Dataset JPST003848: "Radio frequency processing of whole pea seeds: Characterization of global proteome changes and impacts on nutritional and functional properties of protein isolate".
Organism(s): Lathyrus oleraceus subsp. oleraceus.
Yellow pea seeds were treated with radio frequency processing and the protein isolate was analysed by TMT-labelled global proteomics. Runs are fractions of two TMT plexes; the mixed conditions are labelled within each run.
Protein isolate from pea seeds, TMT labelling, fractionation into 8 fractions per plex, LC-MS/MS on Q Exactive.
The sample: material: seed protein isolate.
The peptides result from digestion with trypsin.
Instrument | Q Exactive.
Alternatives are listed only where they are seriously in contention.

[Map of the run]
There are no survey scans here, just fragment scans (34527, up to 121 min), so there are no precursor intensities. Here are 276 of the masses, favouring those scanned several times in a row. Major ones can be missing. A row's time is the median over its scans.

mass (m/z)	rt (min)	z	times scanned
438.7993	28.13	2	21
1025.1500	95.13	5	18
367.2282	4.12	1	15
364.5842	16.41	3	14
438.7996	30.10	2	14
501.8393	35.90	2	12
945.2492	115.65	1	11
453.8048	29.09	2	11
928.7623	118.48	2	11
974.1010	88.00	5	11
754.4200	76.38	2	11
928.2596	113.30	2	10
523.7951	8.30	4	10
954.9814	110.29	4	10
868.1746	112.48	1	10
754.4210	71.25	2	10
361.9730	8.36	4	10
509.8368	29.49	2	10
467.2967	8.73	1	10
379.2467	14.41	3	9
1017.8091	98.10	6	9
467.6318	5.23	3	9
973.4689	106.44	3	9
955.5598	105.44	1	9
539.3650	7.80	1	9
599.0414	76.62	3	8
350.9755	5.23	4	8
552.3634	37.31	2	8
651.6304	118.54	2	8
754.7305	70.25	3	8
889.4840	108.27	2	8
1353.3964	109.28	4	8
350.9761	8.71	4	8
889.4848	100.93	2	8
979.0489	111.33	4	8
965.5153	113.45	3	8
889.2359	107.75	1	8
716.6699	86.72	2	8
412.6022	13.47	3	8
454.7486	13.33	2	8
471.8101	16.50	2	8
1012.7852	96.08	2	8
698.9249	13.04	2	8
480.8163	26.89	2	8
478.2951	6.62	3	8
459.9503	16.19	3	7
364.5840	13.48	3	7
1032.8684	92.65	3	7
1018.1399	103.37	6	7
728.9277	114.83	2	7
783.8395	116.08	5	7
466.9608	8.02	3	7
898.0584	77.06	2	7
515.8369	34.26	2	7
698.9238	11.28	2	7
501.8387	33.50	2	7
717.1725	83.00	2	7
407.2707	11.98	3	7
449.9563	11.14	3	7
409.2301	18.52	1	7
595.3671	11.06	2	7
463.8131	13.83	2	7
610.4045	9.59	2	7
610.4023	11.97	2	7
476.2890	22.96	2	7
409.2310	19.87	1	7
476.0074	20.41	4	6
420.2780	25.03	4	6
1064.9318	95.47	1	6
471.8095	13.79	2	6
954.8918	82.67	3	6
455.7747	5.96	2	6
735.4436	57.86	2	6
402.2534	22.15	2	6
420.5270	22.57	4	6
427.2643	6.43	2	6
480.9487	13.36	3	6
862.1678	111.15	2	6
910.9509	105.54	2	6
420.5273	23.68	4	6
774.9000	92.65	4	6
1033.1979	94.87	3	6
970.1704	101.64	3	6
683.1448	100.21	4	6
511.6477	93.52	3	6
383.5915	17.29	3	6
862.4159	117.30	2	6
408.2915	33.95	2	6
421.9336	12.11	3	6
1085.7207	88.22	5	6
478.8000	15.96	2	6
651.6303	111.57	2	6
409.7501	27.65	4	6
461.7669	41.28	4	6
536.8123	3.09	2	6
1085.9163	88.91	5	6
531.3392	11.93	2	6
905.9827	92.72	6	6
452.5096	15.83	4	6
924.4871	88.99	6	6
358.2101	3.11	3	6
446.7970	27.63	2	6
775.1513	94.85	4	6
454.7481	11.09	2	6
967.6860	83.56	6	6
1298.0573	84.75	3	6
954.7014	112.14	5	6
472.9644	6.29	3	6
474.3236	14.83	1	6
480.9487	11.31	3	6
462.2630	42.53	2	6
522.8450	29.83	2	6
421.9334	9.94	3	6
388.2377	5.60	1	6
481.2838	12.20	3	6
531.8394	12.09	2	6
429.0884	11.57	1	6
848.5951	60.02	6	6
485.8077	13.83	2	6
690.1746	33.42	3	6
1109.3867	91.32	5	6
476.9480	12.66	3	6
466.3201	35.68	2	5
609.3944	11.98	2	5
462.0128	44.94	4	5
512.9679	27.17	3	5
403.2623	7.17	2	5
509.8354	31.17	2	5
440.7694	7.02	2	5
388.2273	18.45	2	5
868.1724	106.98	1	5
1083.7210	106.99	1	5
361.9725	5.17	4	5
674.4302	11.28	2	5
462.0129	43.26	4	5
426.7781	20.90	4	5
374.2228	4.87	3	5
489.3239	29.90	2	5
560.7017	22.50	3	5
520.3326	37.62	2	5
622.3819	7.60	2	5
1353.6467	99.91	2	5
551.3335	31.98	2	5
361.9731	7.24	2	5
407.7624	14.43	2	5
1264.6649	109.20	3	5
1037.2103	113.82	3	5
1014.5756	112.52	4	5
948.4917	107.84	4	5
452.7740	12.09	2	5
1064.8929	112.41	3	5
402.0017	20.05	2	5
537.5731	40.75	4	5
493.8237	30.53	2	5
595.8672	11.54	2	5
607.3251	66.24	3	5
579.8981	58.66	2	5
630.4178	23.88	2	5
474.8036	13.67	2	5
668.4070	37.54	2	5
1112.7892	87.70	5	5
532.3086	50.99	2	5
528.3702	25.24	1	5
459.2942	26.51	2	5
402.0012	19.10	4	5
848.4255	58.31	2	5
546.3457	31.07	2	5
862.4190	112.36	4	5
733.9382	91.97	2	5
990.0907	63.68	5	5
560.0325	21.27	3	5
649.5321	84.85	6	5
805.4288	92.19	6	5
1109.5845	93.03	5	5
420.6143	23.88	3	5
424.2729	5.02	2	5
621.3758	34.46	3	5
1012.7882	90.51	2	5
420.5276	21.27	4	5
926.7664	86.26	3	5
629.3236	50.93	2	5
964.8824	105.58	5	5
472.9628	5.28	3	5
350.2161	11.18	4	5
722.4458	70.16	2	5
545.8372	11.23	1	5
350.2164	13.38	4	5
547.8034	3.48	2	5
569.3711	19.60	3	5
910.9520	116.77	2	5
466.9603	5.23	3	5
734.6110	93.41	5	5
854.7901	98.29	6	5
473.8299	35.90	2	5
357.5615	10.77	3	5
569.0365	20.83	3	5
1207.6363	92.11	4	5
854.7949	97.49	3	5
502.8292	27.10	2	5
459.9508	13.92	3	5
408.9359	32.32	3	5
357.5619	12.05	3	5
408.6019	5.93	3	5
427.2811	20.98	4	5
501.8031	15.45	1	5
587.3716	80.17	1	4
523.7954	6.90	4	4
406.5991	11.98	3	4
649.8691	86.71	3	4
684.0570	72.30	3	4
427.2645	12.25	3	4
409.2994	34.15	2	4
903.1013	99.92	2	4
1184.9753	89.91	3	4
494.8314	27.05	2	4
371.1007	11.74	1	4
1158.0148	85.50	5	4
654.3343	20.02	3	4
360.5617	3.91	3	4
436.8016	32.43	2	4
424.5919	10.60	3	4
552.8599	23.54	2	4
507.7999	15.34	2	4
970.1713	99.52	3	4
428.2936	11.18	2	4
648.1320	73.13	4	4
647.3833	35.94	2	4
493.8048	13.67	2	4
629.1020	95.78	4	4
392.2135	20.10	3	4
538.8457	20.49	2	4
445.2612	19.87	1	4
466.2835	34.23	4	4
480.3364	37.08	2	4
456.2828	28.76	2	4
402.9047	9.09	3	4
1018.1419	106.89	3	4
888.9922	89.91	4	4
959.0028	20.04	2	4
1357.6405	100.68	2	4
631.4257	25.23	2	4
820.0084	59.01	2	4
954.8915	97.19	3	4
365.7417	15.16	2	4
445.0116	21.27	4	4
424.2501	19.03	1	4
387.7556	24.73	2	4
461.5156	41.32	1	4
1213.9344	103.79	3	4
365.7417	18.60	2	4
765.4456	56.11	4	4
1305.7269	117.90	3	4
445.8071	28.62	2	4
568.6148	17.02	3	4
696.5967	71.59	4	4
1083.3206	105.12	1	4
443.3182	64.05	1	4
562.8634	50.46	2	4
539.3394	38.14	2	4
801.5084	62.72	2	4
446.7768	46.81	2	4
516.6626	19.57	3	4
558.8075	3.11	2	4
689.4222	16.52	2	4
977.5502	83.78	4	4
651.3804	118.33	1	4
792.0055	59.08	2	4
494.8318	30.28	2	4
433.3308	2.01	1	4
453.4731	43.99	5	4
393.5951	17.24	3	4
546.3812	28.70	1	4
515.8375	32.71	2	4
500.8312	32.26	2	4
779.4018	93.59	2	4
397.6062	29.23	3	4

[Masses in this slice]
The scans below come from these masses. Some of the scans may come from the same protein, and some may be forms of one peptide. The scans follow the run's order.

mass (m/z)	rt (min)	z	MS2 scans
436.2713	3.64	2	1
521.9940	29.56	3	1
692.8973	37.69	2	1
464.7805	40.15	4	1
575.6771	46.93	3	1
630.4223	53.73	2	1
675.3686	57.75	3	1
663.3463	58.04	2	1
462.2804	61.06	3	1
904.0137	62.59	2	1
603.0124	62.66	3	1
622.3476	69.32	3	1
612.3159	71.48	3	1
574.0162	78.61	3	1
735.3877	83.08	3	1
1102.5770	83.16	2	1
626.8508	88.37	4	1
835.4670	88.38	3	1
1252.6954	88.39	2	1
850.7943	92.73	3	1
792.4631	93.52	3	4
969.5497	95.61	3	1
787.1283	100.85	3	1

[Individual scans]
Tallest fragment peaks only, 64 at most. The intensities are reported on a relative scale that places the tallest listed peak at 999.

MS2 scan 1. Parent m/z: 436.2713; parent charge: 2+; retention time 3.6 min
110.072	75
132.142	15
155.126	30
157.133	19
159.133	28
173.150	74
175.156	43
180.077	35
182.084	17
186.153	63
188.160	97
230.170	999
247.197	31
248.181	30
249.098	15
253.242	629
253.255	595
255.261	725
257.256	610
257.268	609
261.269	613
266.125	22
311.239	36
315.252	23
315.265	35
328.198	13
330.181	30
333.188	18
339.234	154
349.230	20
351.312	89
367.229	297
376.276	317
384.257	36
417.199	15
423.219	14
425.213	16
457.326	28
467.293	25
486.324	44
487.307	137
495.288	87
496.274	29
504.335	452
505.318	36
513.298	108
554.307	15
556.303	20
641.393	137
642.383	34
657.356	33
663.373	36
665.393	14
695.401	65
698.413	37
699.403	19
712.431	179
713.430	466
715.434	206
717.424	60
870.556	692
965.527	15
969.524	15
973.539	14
Proposed sequence: unassigned

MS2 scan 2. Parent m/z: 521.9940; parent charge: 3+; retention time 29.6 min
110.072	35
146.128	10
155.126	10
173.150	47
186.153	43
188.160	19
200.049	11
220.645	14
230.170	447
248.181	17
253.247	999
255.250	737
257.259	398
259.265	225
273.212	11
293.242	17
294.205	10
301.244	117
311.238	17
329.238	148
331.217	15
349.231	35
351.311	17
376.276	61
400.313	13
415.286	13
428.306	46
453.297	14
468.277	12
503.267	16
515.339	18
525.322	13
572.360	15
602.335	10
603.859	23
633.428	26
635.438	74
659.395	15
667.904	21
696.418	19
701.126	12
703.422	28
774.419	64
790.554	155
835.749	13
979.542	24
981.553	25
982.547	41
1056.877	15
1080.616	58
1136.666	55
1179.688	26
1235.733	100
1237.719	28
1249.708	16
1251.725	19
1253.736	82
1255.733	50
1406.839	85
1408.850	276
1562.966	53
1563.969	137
Proposed sequence: (+229.16)-VVSGSDGK(+229.16)K(+229.16)
Confidence: 99%
Source protein: Alpha-1,4 glucan phosphorylase (KIW84_011729, A0A9D5BFS4)
Labelled peaks:
230.170 cleaved tag
790.554 y3
329.238 b1
1563.969 precursor
301.244 a1
1235.733 y8
774.419 b6
376.276 y1
1136.666 y7
428.306 b2
515.339 b3
659.395 b5
572.360 b4
453.297 y4++
525.322 y6++
400.313 a2

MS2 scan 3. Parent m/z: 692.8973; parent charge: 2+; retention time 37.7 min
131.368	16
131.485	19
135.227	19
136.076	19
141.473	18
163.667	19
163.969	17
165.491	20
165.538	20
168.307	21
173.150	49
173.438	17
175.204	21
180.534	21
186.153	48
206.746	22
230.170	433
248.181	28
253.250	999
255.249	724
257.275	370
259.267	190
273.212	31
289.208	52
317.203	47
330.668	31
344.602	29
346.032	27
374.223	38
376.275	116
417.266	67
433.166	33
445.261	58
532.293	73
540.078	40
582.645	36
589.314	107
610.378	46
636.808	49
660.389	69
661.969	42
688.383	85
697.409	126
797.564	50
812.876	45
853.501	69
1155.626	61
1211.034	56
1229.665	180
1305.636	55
Proposed sequence: (+229.16)-SGASGVSSFK(+229.16)
Confidence: 99%
Source protein: Dolichyl-diphosphooligosaccharide--protein glycosyltransferase subunit 1 (KIW84_064948, A0A9D4WD63)
Labelled peaks:
230.170 cleaved tag
697.409 y4
376.275 y1
589.314 b5
688.383 b6
532.293 b4
853.501 y6
660.389 a6
417.266 a3
445.261 b3
289.208 a1
317.203 b1
610.378 y3
374.223 b2

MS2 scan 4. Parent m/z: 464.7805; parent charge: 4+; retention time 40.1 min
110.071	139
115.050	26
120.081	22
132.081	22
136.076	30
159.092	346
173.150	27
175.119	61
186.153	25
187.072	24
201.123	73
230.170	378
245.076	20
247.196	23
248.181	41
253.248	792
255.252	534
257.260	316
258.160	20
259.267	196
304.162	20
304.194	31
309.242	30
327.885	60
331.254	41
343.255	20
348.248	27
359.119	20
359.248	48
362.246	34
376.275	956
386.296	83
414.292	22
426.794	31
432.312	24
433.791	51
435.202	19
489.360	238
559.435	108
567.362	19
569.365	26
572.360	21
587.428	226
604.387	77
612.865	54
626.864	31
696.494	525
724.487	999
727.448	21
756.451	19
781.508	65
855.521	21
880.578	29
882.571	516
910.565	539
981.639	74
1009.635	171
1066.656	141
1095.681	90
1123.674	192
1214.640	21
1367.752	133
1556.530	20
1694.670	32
Proposed sequence: (+229.16)-K(+229.16)HWVGGEDIK(+229.16)
Confidence: 99%
Source protein: Alpha-1,4 glucan phosphorylase (KIW84_011729, A0A9D5BFS4)
Labelled peaks:
724.487 b2
376.275 y1
910.565 b3
696.494 a2
882.571 a3
230.170 cleaved tag
159.092 immonium W
489.360 y2
587.428 b1
1123.674 b6
1009.635 b4
1066.656 b5
110.071 immonium H
1367.752 b8
559.435 a1
1095.681 a6
604.387 y3
981.639 a4
359.248 y1-NH3
304.194 b3+++
626.864 b7++
115.050 int. GG
187.072 int. GE
245.076 int. ED
359.119 int. GGED

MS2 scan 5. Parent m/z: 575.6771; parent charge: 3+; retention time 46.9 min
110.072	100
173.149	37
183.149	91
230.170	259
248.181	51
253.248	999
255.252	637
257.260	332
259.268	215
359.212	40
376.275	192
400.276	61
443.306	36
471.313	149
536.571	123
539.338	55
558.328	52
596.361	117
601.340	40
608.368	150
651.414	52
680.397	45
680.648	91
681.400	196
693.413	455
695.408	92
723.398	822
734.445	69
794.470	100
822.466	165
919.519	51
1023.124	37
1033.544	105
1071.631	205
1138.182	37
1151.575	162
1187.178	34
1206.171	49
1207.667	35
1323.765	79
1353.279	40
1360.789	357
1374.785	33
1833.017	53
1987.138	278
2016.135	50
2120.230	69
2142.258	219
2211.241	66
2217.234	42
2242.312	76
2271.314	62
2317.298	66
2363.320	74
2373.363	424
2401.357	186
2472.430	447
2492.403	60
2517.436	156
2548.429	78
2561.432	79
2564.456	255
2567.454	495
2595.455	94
Proposed sequence: (+229.16)-AVAHDVPIPGYK(+229.16)
Confidence: 99%
Source protein: Alpha-1,4 glucan phosphorylase (KIW84_011729, A0A9D5BFS4)
Labelled peaks:
723.398 b5
693.413 y4
230.170 cleaved tag
376.275 y1
822.466 b6
608.368 b4
471.313 b3
596.361 y3
110.072 immonium H
794.470 a6
695.408 a5
400.276 b2
539.338 y2
919.519 b7

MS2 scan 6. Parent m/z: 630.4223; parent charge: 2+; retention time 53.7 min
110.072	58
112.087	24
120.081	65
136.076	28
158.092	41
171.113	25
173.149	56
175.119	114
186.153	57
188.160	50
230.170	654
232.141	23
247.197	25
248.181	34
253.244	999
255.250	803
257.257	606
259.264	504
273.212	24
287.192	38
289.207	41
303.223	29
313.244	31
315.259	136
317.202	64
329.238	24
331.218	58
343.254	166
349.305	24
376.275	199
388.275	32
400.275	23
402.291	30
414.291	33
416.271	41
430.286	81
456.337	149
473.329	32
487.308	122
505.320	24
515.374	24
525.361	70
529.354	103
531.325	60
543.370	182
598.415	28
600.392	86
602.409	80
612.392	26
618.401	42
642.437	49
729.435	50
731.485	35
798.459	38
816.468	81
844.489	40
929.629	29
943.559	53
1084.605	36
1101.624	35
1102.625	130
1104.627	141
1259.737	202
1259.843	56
Proposed sequence: (+229.16)-TVVILEK(+229.16)
Confidence: 90%
Source protein: Dolichyl-diphosphooligosaccharide--protein glycosyltransferase subunit 1 (KIW84_064948, A0A9D4WD63)
Labelled peaks:
230.170 cleaved tag
376.275 y1
487.308 y2-H2O
529.354 b3
600.392 y3-H2O
430.286 b2
331.218 b1
642.437 b4
618.401 y3
731.485 y4
402.291 a2
929.629 y6
303.223 a1
505.320 y2
Another precursor seems to contribute: (+229.16)-SVAIESLVGR (2+), giving y1 175.119, y2 232.141, b2 416.271, y5 531.325, b5 729.435, b6 816.468, y8 844.489, y9 943.559

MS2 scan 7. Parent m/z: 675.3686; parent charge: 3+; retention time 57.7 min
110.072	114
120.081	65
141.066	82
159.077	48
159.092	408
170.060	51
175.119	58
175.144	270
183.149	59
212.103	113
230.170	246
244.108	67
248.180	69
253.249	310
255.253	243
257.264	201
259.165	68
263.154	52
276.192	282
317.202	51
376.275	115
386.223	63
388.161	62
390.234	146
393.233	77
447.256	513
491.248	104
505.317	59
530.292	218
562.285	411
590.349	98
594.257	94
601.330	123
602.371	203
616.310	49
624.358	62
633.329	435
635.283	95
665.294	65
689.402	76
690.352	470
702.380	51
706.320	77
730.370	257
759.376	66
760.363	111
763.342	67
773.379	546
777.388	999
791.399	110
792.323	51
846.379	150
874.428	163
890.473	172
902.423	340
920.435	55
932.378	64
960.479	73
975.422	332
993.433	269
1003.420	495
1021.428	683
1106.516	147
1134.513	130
Proposed sequence: (+229.16)-YHAEFTPLFSPEK(+229.16)
Confidence: 90%
Source protein: Alpha-1,4 glucan phosphorylase (KIW84_011729, A0A9D5BFS4)
Labelled peaks:
730.370 b4
230.170 cleaved tag
530.292 b2
602.371 y3
601.330 b3
376.275 y1
110.072 immonium H
393.233 b1
689.402 y4
960.479 b6-H2O
120.081 immonium F
505.317 y2
702.380 a4

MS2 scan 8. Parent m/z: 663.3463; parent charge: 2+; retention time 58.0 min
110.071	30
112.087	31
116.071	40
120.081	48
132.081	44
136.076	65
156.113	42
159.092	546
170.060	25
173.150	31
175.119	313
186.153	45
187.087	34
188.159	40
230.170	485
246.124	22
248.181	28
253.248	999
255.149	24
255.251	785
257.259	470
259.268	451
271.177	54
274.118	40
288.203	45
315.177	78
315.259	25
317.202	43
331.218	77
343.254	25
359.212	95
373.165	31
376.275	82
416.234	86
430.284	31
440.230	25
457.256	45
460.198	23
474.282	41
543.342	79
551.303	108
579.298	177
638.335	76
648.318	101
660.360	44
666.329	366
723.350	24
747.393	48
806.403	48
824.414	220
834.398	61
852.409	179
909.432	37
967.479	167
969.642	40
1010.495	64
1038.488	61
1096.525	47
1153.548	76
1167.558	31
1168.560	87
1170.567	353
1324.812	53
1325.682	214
Proposed sequence: (+229.16)-EGYSWWIR
Confidence: 99%
Source protein: 4-alpha-glucanotransferase (KIW84_052095, A0A9D5ABI3)
Labelled peaks:
159.092 immonium W
230.170 cleaved tag
666.329 b4
175.119 y1
824.414 a5
1325.682 precursor
852.409 b5
579.298 b3
967.479 y7
551.303 a3
648.318 b4-H2O
359.212 b1
416.234 b2
331.218 a1
638.335 a4
136.076 immonium Y
1010.495 a6
1038.488 b6
834.398 b5-H2O
271.177 y2-NH3
747.393 y5
288.203 y2
457.256 y3-NH3
660.360 y4
474.282 y3
112.087 immonium R-NH3
460.198 int. SWW

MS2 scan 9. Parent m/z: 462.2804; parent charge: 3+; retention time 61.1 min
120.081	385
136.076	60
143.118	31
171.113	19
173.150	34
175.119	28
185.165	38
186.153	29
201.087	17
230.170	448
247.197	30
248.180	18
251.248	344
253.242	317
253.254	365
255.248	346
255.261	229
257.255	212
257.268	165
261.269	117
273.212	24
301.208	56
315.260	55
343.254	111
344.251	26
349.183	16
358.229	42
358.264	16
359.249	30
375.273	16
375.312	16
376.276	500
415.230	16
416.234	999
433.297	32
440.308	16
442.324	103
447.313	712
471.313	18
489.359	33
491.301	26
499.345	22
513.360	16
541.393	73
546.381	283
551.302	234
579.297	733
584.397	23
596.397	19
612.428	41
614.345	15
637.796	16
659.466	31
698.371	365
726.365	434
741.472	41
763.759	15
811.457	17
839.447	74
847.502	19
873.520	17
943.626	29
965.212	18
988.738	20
Proposed sequence: (+229.16)-ADYFLVAK(+229.16)
Confidence: 99%
Source protein: Alpha-1,4 glucan phosphorylase (KIW84_011729, A0A9D5BFS4)
Labelled peaks:
416.234 b2
579.297 b3
447.313 y2
376.276 y1
230.170 cleaved tag
726.365 b4
120.081 immonium F
698.371 a4
546.381 y3
551.302 a3
839.447 b5
136.076 immonium Y
301.208 b1
143.118 int. VA-CO
659.466 y4
359.249 y1-NH3
273.212 a1
171.113 int. VA
811.457 a5
358.264 y1-H2O

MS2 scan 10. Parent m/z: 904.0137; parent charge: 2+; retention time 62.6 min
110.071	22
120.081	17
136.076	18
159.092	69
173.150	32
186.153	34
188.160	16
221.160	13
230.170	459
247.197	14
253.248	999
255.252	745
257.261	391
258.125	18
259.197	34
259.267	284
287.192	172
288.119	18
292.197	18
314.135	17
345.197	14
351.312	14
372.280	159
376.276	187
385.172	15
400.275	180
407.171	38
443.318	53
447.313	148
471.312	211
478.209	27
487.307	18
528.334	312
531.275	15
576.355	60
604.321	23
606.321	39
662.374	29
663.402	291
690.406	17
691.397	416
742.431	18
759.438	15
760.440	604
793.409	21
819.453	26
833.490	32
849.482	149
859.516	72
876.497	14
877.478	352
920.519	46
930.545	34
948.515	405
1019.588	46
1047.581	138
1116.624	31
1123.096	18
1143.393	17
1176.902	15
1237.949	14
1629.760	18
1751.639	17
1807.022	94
Proposed sequence: (+229.16)-GLAGYWAVPSEAK(+229.16)
Confidence: 99%
Source protein: 4-alpha-glucanotransferase (KIW84_052095, A0A9D5ABI3)
Labelled peaks:
760.440 y5
230.170 cleaved tag
691.397 b5
948.515 b7
877.478 b6
528.334 b4
663.402 a5
471.312 b3
376.276 y1
400.275 b2
287.192 b1
372.280 a2
849.482 a6
447.313 y2
1047.581 b8
1807.022 precursor
859.516 y6
159.092 immonium W
576.355 y3
443.318 a3
920.519 a7
1019.588 a8
407.171 int. GYW
930.545 y7
259.197 a1
1116.624 y8
478.209 int. AGYW
136.076 immonium Y
288.119 int. SEA
258.125 int. WA
742.431 y5-H2O
314.135 int. PSE
385.172 int. PSEA

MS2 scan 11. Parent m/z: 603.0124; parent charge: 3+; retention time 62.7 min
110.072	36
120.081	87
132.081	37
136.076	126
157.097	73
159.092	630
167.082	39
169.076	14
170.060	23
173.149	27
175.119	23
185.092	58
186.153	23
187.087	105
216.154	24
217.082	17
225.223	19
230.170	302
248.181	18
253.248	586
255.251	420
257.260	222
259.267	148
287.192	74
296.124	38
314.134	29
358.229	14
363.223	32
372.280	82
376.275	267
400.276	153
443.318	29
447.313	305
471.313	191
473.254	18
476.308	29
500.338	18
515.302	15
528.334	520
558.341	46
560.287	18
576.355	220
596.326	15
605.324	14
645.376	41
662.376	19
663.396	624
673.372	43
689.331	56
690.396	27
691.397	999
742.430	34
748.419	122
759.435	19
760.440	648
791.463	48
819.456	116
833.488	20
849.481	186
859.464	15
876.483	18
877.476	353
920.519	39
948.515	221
Same neutral mass as scan 10, in a different charge state and at about the same time. Recurring here: that scan's b4, b5, b6, b7, y1, y2, y3 and y5.
Proposed sequence: (+229.16)-GLAGYWAVPSEAK(+229.16)
Confidence: 99%
Source protein: 4-alpha-glucanotransferase (KIW84_052095, A0A9D5ABI3)
Labelled peaks:
691.397 b5
760.440 y5
159.092 immonium W
528.334 b4
877.476 b6
447.313 y2
230.170 cleaved tag
376.275 y1
948.515 b7
576.355 y3
471.313 b3
849.481 a6
400.276 b2
136.076 immonium Y
372.280 a2
287.192 b1
157.097 int. PS-CO
185.092 int. PS
558.341 y3-H2O
645.376 y4-H2O
920.519 a7
167.082 int. PS-H2O
296.124 int. PSE-H2O
742.430 y5-H2O
314.134 int. PSE
443.318 a3
500.338 a4
217.082 int. SE
859.464 b6-H2O

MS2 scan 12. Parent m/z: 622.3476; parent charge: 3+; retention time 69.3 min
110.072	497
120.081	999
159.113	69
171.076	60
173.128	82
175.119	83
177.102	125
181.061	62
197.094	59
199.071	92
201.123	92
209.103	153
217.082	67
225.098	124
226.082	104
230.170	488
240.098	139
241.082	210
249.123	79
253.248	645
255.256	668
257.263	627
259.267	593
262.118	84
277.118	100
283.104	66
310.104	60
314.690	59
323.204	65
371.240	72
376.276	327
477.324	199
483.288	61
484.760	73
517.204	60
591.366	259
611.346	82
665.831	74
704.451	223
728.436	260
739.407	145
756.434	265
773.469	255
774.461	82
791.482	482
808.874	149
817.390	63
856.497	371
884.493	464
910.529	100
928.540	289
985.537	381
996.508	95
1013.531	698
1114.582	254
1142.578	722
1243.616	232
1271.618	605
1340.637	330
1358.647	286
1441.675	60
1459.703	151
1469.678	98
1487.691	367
Proposed sequence: unidentified

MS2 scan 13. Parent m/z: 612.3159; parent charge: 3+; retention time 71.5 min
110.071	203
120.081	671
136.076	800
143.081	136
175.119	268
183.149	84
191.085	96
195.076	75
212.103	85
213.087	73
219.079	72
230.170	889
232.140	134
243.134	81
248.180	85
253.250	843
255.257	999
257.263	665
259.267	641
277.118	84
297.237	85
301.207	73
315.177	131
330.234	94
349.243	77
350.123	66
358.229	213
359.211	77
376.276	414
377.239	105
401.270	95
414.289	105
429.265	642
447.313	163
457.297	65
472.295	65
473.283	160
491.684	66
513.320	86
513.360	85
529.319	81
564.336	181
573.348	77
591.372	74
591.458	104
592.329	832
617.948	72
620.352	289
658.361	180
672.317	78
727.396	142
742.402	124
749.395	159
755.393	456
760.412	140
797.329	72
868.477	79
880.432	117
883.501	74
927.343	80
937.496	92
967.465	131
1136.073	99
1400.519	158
Proposed sequence: (+229.16)-QAYYLSMEFLQGR
Confidence: 99%
Source protein: Alpha-1,4 glucan phosphorylase (KIW84_011729, A0A9D5BFS4)
Labelled peaks:
230.170 cleaved tag
592.329 b3
136.076 immonium Y
120.081 immonium F
429.265 b2
755.393 b4
620.352 y5
175.119 y1
358.229 b1
564.336 a3
473.283 y4
749.395 y6
727.396 a4
232.140 y2
967.465 y8
880.432 y7
401.270 a2
330.234 a1
937.496 b6-H2O
868.477 b5

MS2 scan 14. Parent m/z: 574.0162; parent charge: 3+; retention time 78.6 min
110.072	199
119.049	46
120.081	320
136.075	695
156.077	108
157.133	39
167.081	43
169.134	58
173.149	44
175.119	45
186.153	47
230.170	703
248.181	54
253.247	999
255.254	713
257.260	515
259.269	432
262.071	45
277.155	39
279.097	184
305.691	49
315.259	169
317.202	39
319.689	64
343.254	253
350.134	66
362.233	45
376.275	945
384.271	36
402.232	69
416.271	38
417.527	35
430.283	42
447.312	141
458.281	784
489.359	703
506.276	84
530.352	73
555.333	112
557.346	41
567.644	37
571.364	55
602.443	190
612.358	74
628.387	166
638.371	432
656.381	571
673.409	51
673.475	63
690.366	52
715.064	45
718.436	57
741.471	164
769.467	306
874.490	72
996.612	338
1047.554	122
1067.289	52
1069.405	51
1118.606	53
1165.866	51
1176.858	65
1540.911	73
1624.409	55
Proposed sequence: (+229.16)-LDPTIYDALIK(+229.16)
Confidence: 99%
Source protein: RuvB-like helicase (KIW84_051295, A0A9D4WLQ5)
Labelled peaks:
376.275 y1
458.281 b2
230.170 cleaved tag
489.359 y2
136.075 immonium Y
656.381 b4
638.371 b4-H2O
769.467 b5
343.254 b1
602.443 y3
279.097 int. YD
315.259 a1
628.387 a4
741.471 a5
1047.554 b7
555.333 b3
350.134 int. YDA
673.475 y4
430.283 a2
277.155 int. IY

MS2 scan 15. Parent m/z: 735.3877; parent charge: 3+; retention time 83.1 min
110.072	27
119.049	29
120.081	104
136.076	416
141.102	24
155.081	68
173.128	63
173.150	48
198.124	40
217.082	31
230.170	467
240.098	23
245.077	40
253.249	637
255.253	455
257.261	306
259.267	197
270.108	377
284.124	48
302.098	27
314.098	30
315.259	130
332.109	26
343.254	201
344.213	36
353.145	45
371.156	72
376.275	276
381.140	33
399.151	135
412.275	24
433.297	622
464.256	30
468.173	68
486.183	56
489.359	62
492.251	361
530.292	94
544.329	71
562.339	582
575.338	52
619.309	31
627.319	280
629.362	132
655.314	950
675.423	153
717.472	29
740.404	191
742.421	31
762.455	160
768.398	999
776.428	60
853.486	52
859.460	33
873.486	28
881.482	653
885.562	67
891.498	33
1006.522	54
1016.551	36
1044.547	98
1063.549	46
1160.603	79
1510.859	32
Proposed sequence: [+229.1629]-IC[+45.9877]YILYPGDESIEGK[+229.1629]
Confidence: 90%
Source protein: Alpha-1,4 glucan phosphorylase (KIW84_011729, A0A9D5BFS4)
Labelled peaks:
768.398 b4
655.314 b3
881.482 b5
433.297 y2
562.339 y3
230.170 cleaved tag
136.076 immonium Y
270.108 int. PGD
492.251 b2
627.319 a3
376.275 y1
343.254 b1
740.404 a4
762.455 y5
675.423 y4
399.151 int. PGDE
315.259 a1
1044.547 b6
1160.603 y9
544.329 y3-H2O
155.081 int. PG
486.183 int. PGDES
1006.522 y7
853.486 a5
1063.549 y8
245.077 int. DE
1016.551 a6
891.498 y6
217.082 int. ES
314.098 int. DES-H2O
464.256 a2
873.486 y6-H2O
302.098 int. GDE
332.109 int. DES
Another precursor seems to contribute: (+229.16)-NWVFTEQALPADLIK(+229.16) (3+), giving y2 489.359, b2 530.292, b3 629.362, y4 717.472, b4 776.428, y6 885.562

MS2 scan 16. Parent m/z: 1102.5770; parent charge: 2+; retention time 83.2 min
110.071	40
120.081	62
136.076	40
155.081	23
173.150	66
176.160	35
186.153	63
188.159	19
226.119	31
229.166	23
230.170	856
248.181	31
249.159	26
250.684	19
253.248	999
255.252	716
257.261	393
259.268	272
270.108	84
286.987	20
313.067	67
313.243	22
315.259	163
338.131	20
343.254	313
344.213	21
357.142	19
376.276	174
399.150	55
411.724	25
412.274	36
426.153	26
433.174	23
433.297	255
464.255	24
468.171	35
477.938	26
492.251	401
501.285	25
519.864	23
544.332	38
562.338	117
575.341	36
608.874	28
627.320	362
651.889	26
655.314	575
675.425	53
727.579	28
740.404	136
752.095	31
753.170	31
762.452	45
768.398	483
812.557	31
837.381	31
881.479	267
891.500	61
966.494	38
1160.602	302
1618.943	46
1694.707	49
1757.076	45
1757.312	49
Same neutral mass as scan 15, at another charge and at about the same time. Shared peaks include scan 15's b5, y1, y2, y3, y4, y5, y6 and y9.
Proposed sequence: [+229.1629]-IC[+45.9877]YILYPGDESIEGK[+229.1629]
Confidence: 90%
Source protein: Alpha-1,4 glucan phosphorylase (KIW84_011729, A0A9D5BFS4)
Labelled peaks:
230.170 cleaved tag
655.314 b3
768.398 b4
492.251 b2
627.320 a3
343.254 b1
1160.602 y9
881.479 b5
433.297 y2
376.276 y1
315.259 a1
740.404 a4
562.338 y3
270.108 int. PGD
313.067 int. C[+45.9877]Y
891.500 y6
399.150 int. PGDE
675.425 y4
762.452 y5
136.076 immonium Y
544.332 y3-H2O
426.153 int. C[+45.9877]YI
464.255 a2
433.174 int. YPGD
155.081 int. PG

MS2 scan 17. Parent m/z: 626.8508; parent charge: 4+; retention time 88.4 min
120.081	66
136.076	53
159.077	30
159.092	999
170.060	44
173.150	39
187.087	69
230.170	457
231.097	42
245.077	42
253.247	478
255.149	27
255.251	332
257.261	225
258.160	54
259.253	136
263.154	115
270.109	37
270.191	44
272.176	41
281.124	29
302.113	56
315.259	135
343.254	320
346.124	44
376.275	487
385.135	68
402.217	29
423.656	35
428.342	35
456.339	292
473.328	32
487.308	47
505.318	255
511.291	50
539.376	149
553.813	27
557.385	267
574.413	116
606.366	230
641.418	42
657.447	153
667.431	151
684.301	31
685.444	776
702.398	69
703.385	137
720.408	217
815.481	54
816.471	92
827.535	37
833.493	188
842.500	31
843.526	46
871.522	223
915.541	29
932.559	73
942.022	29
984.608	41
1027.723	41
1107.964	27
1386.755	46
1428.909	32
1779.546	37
Proposed sequence: (+229.16)-IITQWIGTEDWVLNTEK(+229.16)
Confidence: 99%
Source protein: Alpha-1,4 glucan phosphorylase (KIW84_011729, A0A9D5BFS4)
Labelled peaks:
159.092 immonium W
685.444 b4
376.275 y1
230.170 cleaved tag
343.254 b1
456.339 b2
557.385 b3
505.318 y2
606.366 y3
871.522 b5
720.408 y4
833.493 y5
657.447 a4
667.431 b4-H2O
539.376 b3-H2O
703.385 y4-NH3
315.259 a1
816.471 y5-NH3
932.559 y6
702.398 y4-H2O
302.113 int. DW
815.481 y5-H2O
487.308 y2-H2O
1386.755 b10
843.526 a5
346.124 int. TED
245.077 int. ED
231.097 int. TE
984.608 b6
428.342 a2
159.077 int. GT
915.541 y6-NH3

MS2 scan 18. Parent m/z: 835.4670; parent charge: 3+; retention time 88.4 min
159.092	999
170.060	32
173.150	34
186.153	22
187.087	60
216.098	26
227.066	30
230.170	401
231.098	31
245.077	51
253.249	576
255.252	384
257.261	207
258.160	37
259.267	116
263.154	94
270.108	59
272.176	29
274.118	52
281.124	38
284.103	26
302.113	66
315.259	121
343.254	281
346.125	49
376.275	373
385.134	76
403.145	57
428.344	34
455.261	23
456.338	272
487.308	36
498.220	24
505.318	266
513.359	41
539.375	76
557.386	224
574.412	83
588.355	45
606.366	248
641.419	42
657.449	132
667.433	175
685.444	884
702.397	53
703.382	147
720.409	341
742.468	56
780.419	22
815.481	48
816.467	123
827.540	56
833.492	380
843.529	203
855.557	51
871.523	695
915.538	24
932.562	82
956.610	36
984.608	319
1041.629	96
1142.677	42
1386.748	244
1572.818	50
Same neutral mass as scan 17, at another charge and at about the same time. The peaks in common include scan 17's b6, b10, y1, y2, y3, y4, y5 and y6.
Proposed sequence: (+229.16)-IITQWIGTEDWVLNTEK(+229.16)
Confidence: 99%
Source protein: Alpha-1,4 glucan phosphorylase (KIW84_011729, A0A9D5BFS4)
Labelled peaks:
159.092 immonium W
685.444 b4
871.523 b5
230.170 cleaved tag
833.492 y5
376.275 y1
720.409 y4
984.608 b6
343.254 b1
456.338 b2
505.318 y2
606.366 y3
1386.748 b10
557.386 b3
843.529 a5
667.433 b4-H2O
703.382 y4-NH3
657.449 a4
816.467 y5-NH3
315.259 a1
1041.629 b7
932.562 y6
539.375 b3-H2O
302.113 int. DW
403.145 int. GTED
702.397 y4-H2O
274.118 int. DW-CO
245.077 int. ED
1572.818 b11
346.125 int. TED
815.481 y5-H2O
588.355 y3-H2O
1142.677 b8
956.610 a6
487.308 y2-H2O
428.344 a2
231.098 int. TE
227.066 int. ED-H2O
216.098 int. NT
915.538 y6-NH3

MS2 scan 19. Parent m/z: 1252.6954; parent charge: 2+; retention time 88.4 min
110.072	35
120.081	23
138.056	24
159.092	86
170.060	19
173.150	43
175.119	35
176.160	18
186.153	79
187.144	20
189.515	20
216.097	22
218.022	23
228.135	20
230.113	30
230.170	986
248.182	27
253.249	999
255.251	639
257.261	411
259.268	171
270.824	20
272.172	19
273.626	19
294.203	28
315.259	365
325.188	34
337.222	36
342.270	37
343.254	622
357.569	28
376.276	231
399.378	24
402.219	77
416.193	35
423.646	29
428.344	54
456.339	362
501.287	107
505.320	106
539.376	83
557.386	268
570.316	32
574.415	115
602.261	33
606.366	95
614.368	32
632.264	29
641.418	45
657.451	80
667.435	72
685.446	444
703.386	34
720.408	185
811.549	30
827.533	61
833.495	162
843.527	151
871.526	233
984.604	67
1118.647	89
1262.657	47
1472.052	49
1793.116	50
Same neutral mass as scan 17, at another charge and at about the same time. The peaks in common include that scan's b4, b5, b6, y1, y2, y3, y4 and y5.
Proposed sequence: (+229.16)-IITQWIGTEDWVLNTEK(+229.16)
Confidence: 99%
Source protein: Alpha-1,4 glucan phosphorylase (KIW84_011729, A0A9D5BFS4)
Labelled peaks:
230.170 cleaved tag
343.254 b1
685.446 b4
315.259 a1
456.339 b2
557.386 b3
871.526 b5
376.276 y1
720.408 y4
833.495 y5
843.527 a5
505.320 y2
606.366 y3
1118.647 y7
159.092 immonium W
539.376 b3-H2O
657.451 a4
667.435 b4-H2O
984.604 b6
428.344 a2
416.193 int. TQW
703.386 y4-NH3
230.113 int. TQ
216.097 int. NT
228.135 int. LN

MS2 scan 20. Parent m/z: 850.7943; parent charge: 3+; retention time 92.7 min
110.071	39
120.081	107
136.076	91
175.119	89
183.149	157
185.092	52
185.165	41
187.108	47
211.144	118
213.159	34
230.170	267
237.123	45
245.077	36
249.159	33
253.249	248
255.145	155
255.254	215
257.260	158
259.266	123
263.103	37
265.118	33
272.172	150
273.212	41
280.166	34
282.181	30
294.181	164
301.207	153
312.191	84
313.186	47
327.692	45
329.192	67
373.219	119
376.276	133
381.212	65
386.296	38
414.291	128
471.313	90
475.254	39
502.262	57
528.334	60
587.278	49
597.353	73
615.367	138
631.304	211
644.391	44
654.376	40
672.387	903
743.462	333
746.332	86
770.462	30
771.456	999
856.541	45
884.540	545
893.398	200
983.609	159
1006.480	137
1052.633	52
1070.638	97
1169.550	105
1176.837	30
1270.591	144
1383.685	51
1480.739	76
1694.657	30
Proposed sequence: (+229.16)-AIGGSGVLVSPLTYIFDEETPR
Confidence: 99%
Source protein: ATP phosphoribosyltransferase (KIW84_015875, A0A9D5H1A3)
Labelled peaks:
771.456 b7
672.387 b6
884.540 b8
743.462 a7
230.170 cleaved tag
631.304 y5
893.398 y7
294.181 int. PLT-H2O
983.609 b9
183.149 int. PL-CO
255.145 y2-NH3
301.207 b1
272.172 y2
1270.591 y10
615.367 b5
1006.480 y8
414.291 b2
373.219 y3
211.144 int. PL
120.081 immonium F
1169.550 y9
1070.638 b10
136.076 immonium Y
471.313 b3
175.119 y1
746.332 y6
312.191 int. PLT
1480.739 y12
597.353 b5-H2O
528.334 b4
502.262 y4
1052.633 b10-H2O
185.092 int. SP
1383.685 y11
187.108 int. VS
856.541 a8
237.123 int. TY-CO
644.391 a6
185.165 int. VL-CO
273.212 a1
654.376 b6-H2O
475.254 int. PLTY
386.296 a2
263.103 int. FD
245.077 int. DE
213.159 int. VL
265.118 int. TY

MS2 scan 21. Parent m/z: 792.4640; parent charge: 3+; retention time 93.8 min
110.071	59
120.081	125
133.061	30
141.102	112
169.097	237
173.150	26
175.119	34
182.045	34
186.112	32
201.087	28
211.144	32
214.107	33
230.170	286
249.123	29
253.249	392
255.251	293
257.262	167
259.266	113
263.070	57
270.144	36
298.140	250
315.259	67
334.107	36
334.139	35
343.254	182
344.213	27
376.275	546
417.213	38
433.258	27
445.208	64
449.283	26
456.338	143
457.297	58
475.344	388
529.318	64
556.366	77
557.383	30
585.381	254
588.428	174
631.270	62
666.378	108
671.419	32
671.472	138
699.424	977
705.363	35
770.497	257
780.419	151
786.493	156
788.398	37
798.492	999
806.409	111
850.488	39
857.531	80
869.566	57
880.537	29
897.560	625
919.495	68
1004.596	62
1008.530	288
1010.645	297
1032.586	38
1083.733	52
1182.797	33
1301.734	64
Proposed sequence: (+229.16)-ILENVVLPAEFADM(+15.99)LVK(+229.16)
Confidence: 99%
Source protein: Alpha-1,4 glucan phosphorylase (KIW84_011729, A0A9D5BFS4)
Labelled peaks:
798.492 b5
699.424 b4
897.560 b6
376.275 y1
475.344 y2
1010.645 b7
230.170 cleaved tag
770.497 a5
585.381 b3
298.140 int. PAE
169.097 int. PA
343.254 b1
588.428 y3
786.493 y5-CH4SO
456.338 b2
120.081 immonium F
141.102 int. PA-CO
857.531 y6-CH4SO
315.259 a1
1301.734 y10-CH4SO
445.208 int. PAEF
631.270 int. PAEFAD
1004.596 y7-CH4SO
263.070 int. DM(+15.99)
869.566 a6
850.488 y5
334.107 int. ADM(+15.99)
334.139 int. FAD
211.144 int. LP
557.383 a3
880.537 b6-NH3
201.087 int. AE

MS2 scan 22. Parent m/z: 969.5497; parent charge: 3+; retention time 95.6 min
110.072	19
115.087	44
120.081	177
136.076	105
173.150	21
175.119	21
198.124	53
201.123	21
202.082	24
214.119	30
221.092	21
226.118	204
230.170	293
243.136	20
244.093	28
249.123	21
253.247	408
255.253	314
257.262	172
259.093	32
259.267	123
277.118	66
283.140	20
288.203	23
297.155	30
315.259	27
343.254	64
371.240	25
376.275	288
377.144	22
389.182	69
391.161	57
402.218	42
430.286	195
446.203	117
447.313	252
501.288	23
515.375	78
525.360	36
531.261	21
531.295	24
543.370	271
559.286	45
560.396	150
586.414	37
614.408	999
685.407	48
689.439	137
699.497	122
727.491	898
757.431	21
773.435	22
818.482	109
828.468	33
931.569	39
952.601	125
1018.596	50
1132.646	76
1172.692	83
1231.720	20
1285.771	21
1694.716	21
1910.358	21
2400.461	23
Proposed sequence: (+229.16)-LSIAIPQYGIFENVNSLEELAK(+229.16)
Confidence: 99%
Source protein: ATP phosphoribosyltransferase (KIW84_015875, A0A9D5H1A3)
Labelled peaks:
614.408 b4
727.491 b5
230.170 cleaved tag
376.275 y1
543.370 b3
447.313 y2
226.118 int. PQ
430.286 b2
120.081 immonium F
560.396 y3
689.439 y4
952.601 b7
699.497 a5
446.203 int. PQYG
818.482 y5
136.076 immonium Y
1172.692 b9
515.375 a3
1132.646 y8
389.182 int. PQY
277.118 int. FE
343.254 b1
391.161 int. FEN
198.124 int. PQ-CO
1018.596 y7
559.286 int. PQYGI
931.569 y6
586.414 a4
525.360 b3-H2O
259.093 int. EE
214.119 int. NV
244.093 int. EN
315.259 a1
202.082 int. NS
501.288 y7-NH3++
249.123 int. FE-CO
201.123 int. SI
1285.771 b10
221.092 int. YG
243.136 int. LE
1231.720 y9

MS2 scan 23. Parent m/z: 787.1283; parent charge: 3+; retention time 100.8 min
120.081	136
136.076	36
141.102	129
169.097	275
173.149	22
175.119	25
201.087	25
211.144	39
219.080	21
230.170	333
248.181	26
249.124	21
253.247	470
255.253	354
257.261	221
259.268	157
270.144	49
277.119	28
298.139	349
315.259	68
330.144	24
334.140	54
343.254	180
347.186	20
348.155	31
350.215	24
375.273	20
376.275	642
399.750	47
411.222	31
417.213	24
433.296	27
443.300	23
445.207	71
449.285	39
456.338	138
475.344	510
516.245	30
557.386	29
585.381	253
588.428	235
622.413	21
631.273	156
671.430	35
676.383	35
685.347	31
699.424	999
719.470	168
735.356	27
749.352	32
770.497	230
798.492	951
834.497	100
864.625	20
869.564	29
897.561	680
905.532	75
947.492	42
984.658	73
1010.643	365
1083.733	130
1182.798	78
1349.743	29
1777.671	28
Relative to scan 21, this peptide measures about 16.01 Da lighter. Shared peaks include scan 21's b3, b4, b5, b6, b7, y1, y2 and y3. Moved by the same mass: scan 21's y5 to 834.497.
Proposed sequence: (+229.16)-ILENVVLPAEFADMLVK(+229.16)
Confidence: 99%
Source protein: Alpha-1,4 glucan phosphorylase (KIW84_011729, A0A9D5BFS4)
Labelled peaks:
699.424 b4
798.492 b5
897.561 b6
376.275 y1
475.344 y2
1010.643 b7
298.139 int. PAE
230.170 cleaved tag
169.097 int. PA
585.381 b3
588.428 y3
770.497 a5
343.254 b1
719.470 y4
631.273 int. PAEFAD
456.338 b2
120.081 immonium F
141.102 int. PA-CO
834.497 y5
905.532 y6
445.207 int. PAEF
315.259 a1
334.140 int. FAD
211.144 int. LP
671.430 a4
348.155 int. AEF
411.222 int. LPAE
516.245 int. PAEFA
557.386 a3
1349.743 y10
869.564 a6
277.119 int. EF
201.087 int. AE
330.144 int. AEF-H2O
249.124 int. EF-CO

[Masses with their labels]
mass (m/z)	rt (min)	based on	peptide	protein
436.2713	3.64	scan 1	unlabelled	-
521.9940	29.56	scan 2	(+229.16)-VVSGSDGK(+229.16)K(+229.16)	Alpha-1,4 glucan phosphorylase (A0A9D5BFS4)
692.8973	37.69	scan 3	(+229.16)-SGASGVSSFK(+229.16)	Dolichyl-diphosphooligosaccharide--protein glycosyltransferase subunit 1 (A0A9D4WD63)
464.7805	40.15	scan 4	(+229.16)-K(+229.16)HWVGGEDIK(+229.16)	Alpha-1,4 glucan phosphorylase (A0A9D5BFS4)
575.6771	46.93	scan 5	(+229.16)-AVAHDVPIPGYK(+229.16)	Alpha-1,4 glucan phosphorylase (A0A9D5BFS4)
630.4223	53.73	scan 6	(+229.16)-TVVILEK(+229.16)	Dolichyl-diphosphooligosaccharide--protein glycosyltransferase subunit 1 (A0A9D4WD63)
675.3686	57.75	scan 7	(+229.16)-YHAEFTPLFSPEK(+229.16)	Alpha-1,4 glucan phosphorylase (A0A9D5BFS4)
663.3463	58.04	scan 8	(+229.16)-EGYSWWIR	4-alpha-glucanotransferase (A0A9D5ABI3)
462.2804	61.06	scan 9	(+229.16)-ADYFLVAK(+229.16)	Alpha-1,4 glucan phosphorylase (A0A9D5BFS4)
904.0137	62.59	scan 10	(+229.16)-GLAGYWAVPSEAK(+229.16)	4-alpha-glucanotransferase (A0A9D5ABI3)
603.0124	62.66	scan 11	(+229.16)-GLAGYWAVPSEAK(+229.16)	4-alpha-glucanotransferase (A0A9D5ABI3)
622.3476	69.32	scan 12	unlabelled	-
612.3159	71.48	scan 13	(+229.16)-QAYYLSMEFLQGR	Alpha-1,4 glucan phosphorylase (A0A9D5BFS4)
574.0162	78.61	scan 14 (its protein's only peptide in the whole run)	(+229.16)-LDPTIYDALIK(+229.16)	RuvB-like helicase (A0A9D4WLQ5) (rests on one peptide)
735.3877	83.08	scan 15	[+229.1629]-IC[+45.9877]YILYPGDESIEGK[+229.1629]	Alpha-1,4 glucan phosphorylase (A0A9D5BFS4)
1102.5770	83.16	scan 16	[+229.1629]-IC[+45.9877]YILYPGDESIEGK[+229.1629]	Alpha-1,4 glucan phosphorylase (A0A9D5BFS4)
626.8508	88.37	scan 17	(+229.16)-IITQWIGTEDWVLNTEK(+229.16)	Alpha-1,4 glucan phosphorylase (A0A9D5BFS4)
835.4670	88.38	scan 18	(+229.16)-IITQWIGTEDWVLNTEK(+229.16)	Alpha-1,4 glucan phosphorylase (A0A9D5BFS4)
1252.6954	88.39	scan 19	(+229.16)-IITQWIGTEDWVLNTEK(+229.16)	Alpha-1,4 glucan phosphorylase (A0A9D5BFS4)
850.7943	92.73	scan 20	(+229.16)-AIGGSGVLVSPLTYIFDEETPR	ATP phosphoribosyltransferase (A0A9D5H1A3)
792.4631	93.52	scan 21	(+229.16)-ILENVVLPAEFADM(+15.99)LVK(+229.16)	Alpha-1,4 glucan phosphorylase (A0A9D5BFS4)
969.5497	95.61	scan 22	(+229.16)-LSIAIPQYGIFENVNSLEELAK(+229.16)	ATP phosphoribosyltransferase (A0A9D5H1A3)
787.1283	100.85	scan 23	(+229.16)-ILENVVLPAEFADMLVK(+229.16)	Alpha-1,4 glucan phosphorylase (A0A9D5BFS4)

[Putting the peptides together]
- Scans 2, 4, 5, 7, 9, 13, 15, 16, 17, 18, 19, 21 and 23: 9 peptides of Alpha-1,4 glucan phosphorylase (KIW84_011729, A0A9D5BFS4). These scans cover residues 103-115, 151-163, 276-305, 347-361, 502-518, 658-674 and 930-937 of its 995 residues.
- Scans 3 and 6: 2 peptides of Dolichyl-diphosphooligosaccharide--protein glycosyltransferase subunit 1 (KIW84_064948, A0A9D4WD63). These scans cover residues 271-280 and 408-414 of its 492 residues.
- Scans 8, 10 and 11: 2 peptides of 4-alpha-glucanotransferase (KIW84_052095, A0A9D5ABI3). These scans cover residues 347-354 and 373-385 of its 572 residues.
- Scans 20 and 22: 2 peptides of ATP phosphoribosyltransferase (KIW84_015875, A0A9D5H1A3). These scans cover residues 227-248 and 433-454 of its 464 residues.